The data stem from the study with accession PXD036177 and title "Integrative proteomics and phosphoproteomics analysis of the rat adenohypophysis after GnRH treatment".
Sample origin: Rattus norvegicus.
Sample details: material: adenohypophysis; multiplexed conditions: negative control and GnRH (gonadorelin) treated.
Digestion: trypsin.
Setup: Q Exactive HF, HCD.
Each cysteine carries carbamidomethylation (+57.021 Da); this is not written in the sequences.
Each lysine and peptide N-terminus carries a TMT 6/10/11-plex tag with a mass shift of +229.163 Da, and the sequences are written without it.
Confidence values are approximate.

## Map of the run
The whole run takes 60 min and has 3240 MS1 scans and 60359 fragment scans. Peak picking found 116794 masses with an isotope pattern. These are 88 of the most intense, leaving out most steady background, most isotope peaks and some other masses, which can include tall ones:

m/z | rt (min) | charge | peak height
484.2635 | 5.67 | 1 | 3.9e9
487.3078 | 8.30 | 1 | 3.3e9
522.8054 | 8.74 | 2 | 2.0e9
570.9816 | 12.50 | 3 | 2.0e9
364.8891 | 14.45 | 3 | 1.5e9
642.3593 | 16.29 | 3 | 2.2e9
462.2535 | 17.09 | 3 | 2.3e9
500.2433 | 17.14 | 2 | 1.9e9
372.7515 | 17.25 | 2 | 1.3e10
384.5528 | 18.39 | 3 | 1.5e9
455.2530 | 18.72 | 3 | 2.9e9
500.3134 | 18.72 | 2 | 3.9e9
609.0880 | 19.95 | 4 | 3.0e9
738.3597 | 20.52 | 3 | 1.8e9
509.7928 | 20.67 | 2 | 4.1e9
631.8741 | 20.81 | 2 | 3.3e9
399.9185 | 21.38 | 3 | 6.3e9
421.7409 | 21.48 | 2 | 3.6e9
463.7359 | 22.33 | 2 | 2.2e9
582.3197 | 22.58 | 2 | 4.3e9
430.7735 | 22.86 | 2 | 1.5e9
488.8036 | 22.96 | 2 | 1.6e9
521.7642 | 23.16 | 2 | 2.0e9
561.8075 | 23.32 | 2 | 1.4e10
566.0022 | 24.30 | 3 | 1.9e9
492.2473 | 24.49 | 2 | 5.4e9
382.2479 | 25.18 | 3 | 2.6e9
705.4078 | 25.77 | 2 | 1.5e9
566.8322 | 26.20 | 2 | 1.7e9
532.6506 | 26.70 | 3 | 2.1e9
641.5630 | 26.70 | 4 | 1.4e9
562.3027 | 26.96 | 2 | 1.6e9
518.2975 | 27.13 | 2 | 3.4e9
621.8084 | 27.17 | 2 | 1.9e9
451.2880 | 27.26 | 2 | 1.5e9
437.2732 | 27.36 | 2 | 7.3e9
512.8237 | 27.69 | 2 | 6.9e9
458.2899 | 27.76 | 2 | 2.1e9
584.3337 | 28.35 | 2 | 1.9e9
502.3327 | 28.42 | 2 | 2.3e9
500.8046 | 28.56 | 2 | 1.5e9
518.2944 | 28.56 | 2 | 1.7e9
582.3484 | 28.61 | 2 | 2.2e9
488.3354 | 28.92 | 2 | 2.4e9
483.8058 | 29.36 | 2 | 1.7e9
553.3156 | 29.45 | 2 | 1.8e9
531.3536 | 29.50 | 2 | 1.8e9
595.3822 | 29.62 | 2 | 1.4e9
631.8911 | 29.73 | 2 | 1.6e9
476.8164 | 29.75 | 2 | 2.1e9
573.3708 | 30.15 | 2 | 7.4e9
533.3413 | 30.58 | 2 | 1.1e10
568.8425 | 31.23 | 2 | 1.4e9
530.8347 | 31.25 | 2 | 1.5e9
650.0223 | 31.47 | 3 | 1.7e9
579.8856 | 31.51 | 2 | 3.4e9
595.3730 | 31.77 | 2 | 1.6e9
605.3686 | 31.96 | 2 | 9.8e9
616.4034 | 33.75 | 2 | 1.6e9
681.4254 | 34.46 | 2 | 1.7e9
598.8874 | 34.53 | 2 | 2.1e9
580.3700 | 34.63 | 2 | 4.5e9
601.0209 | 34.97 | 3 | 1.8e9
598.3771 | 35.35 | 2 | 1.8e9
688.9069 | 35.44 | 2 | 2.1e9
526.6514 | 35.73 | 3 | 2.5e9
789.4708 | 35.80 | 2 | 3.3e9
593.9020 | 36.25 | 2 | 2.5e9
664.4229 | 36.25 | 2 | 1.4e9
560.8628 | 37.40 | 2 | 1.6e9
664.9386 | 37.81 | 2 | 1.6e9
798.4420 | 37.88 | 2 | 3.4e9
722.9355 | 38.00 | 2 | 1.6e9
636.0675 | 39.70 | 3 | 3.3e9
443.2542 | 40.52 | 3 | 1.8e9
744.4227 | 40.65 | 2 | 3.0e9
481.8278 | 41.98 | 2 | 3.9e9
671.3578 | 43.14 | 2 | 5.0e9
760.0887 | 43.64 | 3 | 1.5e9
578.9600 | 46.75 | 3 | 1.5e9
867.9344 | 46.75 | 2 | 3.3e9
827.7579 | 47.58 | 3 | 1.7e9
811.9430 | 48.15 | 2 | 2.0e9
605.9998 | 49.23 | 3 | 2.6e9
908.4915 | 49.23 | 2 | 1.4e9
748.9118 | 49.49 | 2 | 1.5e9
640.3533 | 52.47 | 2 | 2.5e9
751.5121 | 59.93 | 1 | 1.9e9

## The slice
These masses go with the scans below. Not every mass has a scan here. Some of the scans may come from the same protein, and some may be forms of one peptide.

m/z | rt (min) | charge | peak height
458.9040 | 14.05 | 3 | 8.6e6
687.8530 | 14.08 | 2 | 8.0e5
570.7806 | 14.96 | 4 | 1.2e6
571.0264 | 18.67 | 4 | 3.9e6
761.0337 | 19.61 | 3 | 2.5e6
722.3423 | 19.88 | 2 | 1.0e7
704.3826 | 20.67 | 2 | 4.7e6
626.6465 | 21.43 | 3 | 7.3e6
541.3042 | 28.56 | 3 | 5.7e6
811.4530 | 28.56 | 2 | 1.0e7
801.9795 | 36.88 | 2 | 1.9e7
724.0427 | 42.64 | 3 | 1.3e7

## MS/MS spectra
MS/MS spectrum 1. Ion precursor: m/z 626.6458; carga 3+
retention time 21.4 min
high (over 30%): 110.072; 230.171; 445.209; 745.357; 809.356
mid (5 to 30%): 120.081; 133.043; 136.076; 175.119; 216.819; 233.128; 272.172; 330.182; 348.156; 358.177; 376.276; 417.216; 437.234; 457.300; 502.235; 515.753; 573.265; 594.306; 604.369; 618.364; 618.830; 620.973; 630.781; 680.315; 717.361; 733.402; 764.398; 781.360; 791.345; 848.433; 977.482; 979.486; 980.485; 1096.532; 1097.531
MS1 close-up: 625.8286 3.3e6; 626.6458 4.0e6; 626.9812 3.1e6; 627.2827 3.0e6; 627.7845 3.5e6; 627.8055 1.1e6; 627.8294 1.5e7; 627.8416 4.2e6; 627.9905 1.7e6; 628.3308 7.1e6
Best hit: VQFCHEDDNQK
Confidence: secure
Could also be: -
Assigned peaks: {"immonium H": 110.072, "immonium F": 120.081, "immonium C(cam)": 133.043, "intact tag": 230.171, "y1": 376.276, "b2": 457.300, "b6++": 515.753, "b7++": 573.265, "b3": 604.369, "p-NH3+++": 620.973, "b8++": 630.781, "y4": 733.402, "b4": 764.398, "y5": 848.433, "y6": 977.482, "y7-H2O": 1096.532, "y7-H2O isotope": 1097.531}

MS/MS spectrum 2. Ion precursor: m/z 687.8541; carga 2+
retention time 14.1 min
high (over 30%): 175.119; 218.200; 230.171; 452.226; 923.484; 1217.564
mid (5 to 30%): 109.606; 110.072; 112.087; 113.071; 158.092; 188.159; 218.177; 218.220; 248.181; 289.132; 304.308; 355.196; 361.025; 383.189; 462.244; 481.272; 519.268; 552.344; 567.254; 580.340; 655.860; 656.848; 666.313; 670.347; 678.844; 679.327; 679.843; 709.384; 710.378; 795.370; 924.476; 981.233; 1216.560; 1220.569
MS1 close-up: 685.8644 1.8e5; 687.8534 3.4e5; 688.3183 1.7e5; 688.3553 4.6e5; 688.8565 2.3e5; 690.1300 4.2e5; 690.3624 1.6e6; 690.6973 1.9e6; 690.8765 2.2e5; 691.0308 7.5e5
Best hit: GGHVEVDNYR
Confidence: secure
Could also be: -
Assigned peaks: {"immonium H": 110.072, "immonium R-NH3": 112.087, "y1-NH3": 158.092, "y1": 175.119, "intact tag": 230.171, "b5++": 355.196, "y3": 452.226, "b7++": 462.244, "b3": 481.272, "b8++": 519.268, "a4": 552.344, "y4": 567.254, "b4": 580.340, "p-H2O++": 678.844, "b5": 709.384, "y6": 795.370, "b7": 923.484}

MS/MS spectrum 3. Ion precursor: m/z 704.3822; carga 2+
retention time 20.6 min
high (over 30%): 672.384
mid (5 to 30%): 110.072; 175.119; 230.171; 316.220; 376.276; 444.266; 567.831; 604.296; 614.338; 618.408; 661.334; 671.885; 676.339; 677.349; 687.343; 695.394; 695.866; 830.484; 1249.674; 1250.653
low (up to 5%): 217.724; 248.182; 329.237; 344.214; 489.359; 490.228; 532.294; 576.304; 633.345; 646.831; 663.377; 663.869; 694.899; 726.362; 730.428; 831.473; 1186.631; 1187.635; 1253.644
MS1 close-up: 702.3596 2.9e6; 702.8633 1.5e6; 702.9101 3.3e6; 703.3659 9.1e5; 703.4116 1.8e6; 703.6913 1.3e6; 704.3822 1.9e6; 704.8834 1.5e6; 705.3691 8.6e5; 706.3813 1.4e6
Best hit: NM[Oxidation]SPDEIK
Confidence: probable
Could also be: -
Assigned peaks: {"intact tag": 230.171, "a1": 316.220, "b1": 344.214, "y1": 376.276, "y2": 489.359, "y3": 618.408, "p-CH4SO++": 672.384, "p-NH3++": 695.866, "b5-CH4SO": 726.362, "y5": 830.484}

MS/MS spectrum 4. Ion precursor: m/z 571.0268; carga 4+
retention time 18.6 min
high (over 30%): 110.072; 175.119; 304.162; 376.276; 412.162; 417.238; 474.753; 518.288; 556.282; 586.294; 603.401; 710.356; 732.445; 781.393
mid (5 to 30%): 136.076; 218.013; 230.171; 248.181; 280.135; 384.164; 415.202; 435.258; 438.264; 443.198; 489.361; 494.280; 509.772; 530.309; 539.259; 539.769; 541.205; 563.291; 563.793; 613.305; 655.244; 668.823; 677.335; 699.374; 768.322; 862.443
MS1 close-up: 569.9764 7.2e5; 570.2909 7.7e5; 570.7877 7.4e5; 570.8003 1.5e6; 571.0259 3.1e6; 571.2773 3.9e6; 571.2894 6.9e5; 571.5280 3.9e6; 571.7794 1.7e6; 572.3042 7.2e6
Best hit: TYTDAM[Oxidation]QNYN[Deamidated]GKDER
Confidence: secure
Could also be: -
Assigned peaks: {"immonium Y": 136.076, "y1": 175.119, "intact tag": 230.171, "y2": 304.162, "y5++": 417.238, "y6++": 474.753, "b2": 494.280, "y7++": 556.282, "y8++": 613.305, "y9-NH3++": 668.823, "y9++": 677.335, "b4": 710.356, "b5": 781.393}

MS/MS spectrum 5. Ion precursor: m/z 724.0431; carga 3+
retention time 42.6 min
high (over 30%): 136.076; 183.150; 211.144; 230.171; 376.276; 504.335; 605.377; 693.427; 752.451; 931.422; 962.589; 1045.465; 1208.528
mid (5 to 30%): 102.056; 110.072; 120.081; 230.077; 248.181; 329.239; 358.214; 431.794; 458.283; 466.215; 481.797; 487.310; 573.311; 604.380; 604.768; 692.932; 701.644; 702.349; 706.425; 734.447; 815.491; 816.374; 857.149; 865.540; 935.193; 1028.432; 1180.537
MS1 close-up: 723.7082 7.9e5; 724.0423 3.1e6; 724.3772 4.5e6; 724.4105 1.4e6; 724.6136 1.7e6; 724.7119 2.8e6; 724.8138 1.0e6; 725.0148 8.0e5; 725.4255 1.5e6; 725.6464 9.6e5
Best hit: VEDENDNYPIFTQK
Confidence: secure
Could also be: -
Assigned peaks: {"immonium E": 102.056, "immonium F": 120.081, "immonium Y": 136.076, "internal PI-CO": 183.150, "internal PI": 211.144, "internal ND": 230.077, "intact tag": 230.171, "b1": 329.239, "internal PIF": 358.214, "y1": 376.276, "b2": 458.283, "y6++": 481.797, "y2-NH3": 487.310, "y2": 504.335, "b3": 573.311, "y3": 605.377, "b4": 702.349, "y4-H2O": 734.447, "y4": 752.451, "y5": 865.540, "b6": 931.422, "y6": 962.589, "b7-NH3": 1028.432, "b7": 1045.465, "a8": 1180.537, "b8": 1208.528}

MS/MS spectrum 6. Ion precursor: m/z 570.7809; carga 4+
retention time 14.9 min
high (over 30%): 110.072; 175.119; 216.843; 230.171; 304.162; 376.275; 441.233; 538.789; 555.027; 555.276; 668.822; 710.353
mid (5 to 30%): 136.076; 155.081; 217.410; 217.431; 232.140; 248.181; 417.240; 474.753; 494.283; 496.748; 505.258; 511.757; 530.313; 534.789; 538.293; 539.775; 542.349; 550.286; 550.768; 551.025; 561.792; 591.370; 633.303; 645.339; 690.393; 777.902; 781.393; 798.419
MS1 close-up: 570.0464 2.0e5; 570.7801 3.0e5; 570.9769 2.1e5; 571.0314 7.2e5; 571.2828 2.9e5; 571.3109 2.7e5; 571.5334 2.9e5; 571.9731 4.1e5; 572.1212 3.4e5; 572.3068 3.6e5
Against scan 4, this peptide measures about 0.98 Da lighter. Recurring here: that scan's b2, b4, b5, y1, y2 and y5++.
Best hit: TYTDAM[Oxidation]QNYNGKDER
Confidence: probable
Could also be: -
Assigned peaks: {"immonium Y": 136.076, "y1": 175.119, "intact tag": 230.171, "y2": 304.162, "y5++": 417.240, "b2": 494.283, "internal GKD": 530.313, "b4": 710.353, "b5": 781.393}

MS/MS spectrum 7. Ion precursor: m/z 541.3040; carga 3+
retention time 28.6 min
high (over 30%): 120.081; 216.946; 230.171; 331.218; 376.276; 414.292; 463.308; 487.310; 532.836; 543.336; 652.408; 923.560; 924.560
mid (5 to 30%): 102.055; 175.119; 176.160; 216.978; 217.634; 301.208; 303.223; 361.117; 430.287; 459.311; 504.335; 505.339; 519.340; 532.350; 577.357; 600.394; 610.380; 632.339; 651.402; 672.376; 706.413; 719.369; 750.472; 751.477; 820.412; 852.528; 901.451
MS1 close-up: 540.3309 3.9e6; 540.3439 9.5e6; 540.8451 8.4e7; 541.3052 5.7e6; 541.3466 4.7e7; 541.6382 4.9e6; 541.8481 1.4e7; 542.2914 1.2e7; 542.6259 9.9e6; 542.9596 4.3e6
Best hit: TGVITTTSTQLDR
Confidence: secure
Could also be: -
Assigned peaks: {"y1": 175.119, "intact tag": 230.171, "a1": 303.223, "b1": 331.218, "a3": 459.311, "b3": 487.310, "b4": 600.394, "y5": 632.339, "y6": 719.369, "y7": 820.412}

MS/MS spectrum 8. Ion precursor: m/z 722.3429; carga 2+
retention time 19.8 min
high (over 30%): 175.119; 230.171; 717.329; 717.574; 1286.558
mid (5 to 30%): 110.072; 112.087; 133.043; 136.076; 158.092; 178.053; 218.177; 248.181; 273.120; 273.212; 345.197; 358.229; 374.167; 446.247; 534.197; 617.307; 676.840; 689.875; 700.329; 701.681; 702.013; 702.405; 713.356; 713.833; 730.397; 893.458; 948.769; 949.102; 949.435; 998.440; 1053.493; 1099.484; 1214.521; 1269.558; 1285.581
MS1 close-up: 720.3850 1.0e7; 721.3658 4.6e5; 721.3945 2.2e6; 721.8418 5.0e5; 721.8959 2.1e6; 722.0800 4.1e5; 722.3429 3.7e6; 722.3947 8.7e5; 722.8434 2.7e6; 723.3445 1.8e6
Best hit: DTGNLYCTDR
Confidence: secure
Could also be: -
Assigned peaks: {"immonium R-NH3": 112.087, "immonium C(cam)": 133.043, "immonium Y": 136.076, "y1-NH3": 158.092, "y1": 175.119, "intact tag": 230.171, "y2-NH3": 273.120, "b1": 345.197, "y3-NH3": 374.167, "b2": 446.247, "y4-NH3": 534.197, "b4": 617.307, "b5-NH3": 713.356, "p-NH3++": 713.833, "b5": 730.397, "b6": 893.458, "y8": 998.440, "b7": 1053.493, "y9": 1099.484, "b9": 1269.558}

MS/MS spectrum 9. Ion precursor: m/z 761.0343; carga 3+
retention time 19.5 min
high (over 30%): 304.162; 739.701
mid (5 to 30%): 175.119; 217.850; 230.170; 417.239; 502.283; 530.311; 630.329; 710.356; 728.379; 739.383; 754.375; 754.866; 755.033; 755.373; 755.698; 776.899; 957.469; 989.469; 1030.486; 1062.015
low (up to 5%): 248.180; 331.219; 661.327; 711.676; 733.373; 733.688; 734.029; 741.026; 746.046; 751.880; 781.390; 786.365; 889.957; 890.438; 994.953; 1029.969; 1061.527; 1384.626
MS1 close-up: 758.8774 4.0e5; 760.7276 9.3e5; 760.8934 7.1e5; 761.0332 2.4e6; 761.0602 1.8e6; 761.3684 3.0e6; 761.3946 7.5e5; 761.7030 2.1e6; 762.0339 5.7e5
The same neutral mass as scan 4, in a different charge state. Shared peaks include scan 4's b4, b5, y1, y2 and y5++.
Best hit: TYTDAM[Oxidation]QNYN[Deamidated]GKDER
Confidence: favoured
Could also be: -
Assigned peaks: {"y1": 175.119, "intact tag": 230.170, "y2": 304.162, "b1": 331.219, "y5++": 417.239, "internal N[Deamidated]GK": 530.311, "b4": 710.356, "p-CH4SO+++": 739.701, "y11-CH4SO++": 754.375, "p-H2O+++": 755.033, "p-H2O+++ isotope": 755.373, "b5": 781.390, "y11++": 786.365, "b13++": 989.469, "b10-CH4SO": 1384.626}

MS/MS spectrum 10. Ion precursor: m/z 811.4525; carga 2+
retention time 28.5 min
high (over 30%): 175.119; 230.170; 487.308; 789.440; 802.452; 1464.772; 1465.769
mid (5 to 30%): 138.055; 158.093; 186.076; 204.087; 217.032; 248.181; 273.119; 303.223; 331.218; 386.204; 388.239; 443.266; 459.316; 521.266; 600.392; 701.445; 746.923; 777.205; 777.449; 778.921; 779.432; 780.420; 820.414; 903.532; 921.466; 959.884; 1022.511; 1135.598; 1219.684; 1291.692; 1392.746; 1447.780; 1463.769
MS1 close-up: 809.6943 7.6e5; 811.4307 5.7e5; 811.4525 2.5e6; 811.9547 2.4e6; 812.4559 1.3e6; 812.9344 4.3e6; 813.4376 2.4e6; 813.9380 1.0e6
The same neutral mass as scan 7, at another charge and at about the same time. Shared peaks include that scan's b1, b3, b4, y1 and y7.
Best hit: TGVITTTSTQLDR
Confidence: secure
Could also be: -
Assigned peaks: {"y1-NH3": 158.093, "y1": 175.119, "intact tag": 230.170, "y2-NH3": 273.119, "a1": 303.223, "b1": 331.218, "y3-NH3": 386.204, "b2": 388.239, "a3": 459.316, "b3": 487.308, "b4": 600.392, "b5": 701.445, "p-H2O++": 802.452, "y7": 820.414, "b7": 903.532, "y8": 921.466, "y9": 1022.511, "y10": 1135.598, "b10": 1219.684, "y12": 1291.692, "b12": 1447.780}

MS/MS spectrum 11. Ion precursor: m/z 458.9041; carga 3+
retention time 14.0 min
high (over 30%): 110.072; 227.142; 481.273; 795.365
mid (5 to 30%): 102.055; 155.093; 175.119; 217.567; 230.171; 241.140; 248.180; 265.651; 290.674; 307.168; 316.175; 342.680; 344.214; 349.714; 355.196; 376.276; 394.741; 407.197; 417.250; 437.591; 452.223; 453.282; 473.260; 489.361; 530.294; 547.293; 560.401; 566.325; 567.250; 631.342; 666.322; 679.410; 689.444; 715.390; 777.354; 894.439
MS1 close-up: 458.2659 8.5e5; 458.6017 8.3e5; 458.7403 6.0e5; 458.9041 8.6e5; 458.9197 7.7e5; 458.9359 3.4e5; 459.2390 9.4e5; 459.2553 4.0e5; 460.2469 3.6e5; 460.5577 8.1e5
Same neutral mass as scan 2, at another charge and at about the same time. Recurring here: that scan's b3, b5++, y1, y3, y4 and y6.
Best hit: GGHVEVDNYR
Confidence: secure
Could also be: -
Assigned peaks: {"immonium E": 102.055, "immonium H": 110.072, "y1": 175.119, "intact tag": 230.171, "b3++": 241.140, "b4++": 290.674, "b2": 344.214, "b5++": 355.196, "y3": 452.223, "a3": 453.282, "b3": 481.273, "y4": 567.250, "y5": 666.322, "y6-H2O": 777.354, "y6": 795.365, "y7": 894.439}

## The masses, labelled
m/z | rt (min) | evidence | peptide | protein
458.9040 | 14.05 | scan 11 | GGHVEVDNYR | Dsc2
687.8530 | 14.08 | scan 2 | GGHVEVDNYR | Dsc2
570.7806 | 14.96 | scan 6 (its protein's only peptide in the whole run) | TYTDAM[Oxidation]QNYNGKDER | Tspan7 (rests on one peptide)
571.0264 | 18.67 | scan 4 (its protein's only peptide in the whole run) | TYTDAM[Oxidation]QNYN[Deamidated]GKDER | Tspan7 (rests on one peptide)
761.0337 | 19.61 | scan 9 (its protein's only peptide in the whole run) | TYTDAM[Oxidation]QNYN[Deamidated]GKDER (uncertain) | Tspan7, if the peptide is right (rests on one peptide)
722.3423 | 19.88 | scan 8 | DTGNLYCTDR | Dsc2
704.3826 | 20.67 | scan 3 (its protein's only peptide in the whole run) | NM[Oxidation]SPDEIK | Sap30bp (rests on one peptide)
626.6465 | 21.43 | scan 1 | VQFCHEDDNQK | Dsc2
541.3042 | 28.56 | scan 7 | TGVITTTSTQLDR | Dsc2
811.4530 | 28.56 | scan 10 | TGVITTTSTQLDR | Dsc2
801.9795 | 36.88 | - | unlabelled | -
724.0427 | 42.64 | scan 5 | VEDENDNYPIFTQK | Dsc2

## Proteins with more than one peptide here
- Scans 1, 2, 5, 7, 8, 10 and 11: 5 peptides of Desmocollin 2 (Dsc2, D3ZJR7). These scans cover residues 191-200, 233-246, 301-313, 812-821 and 839-849 of its 902 residues.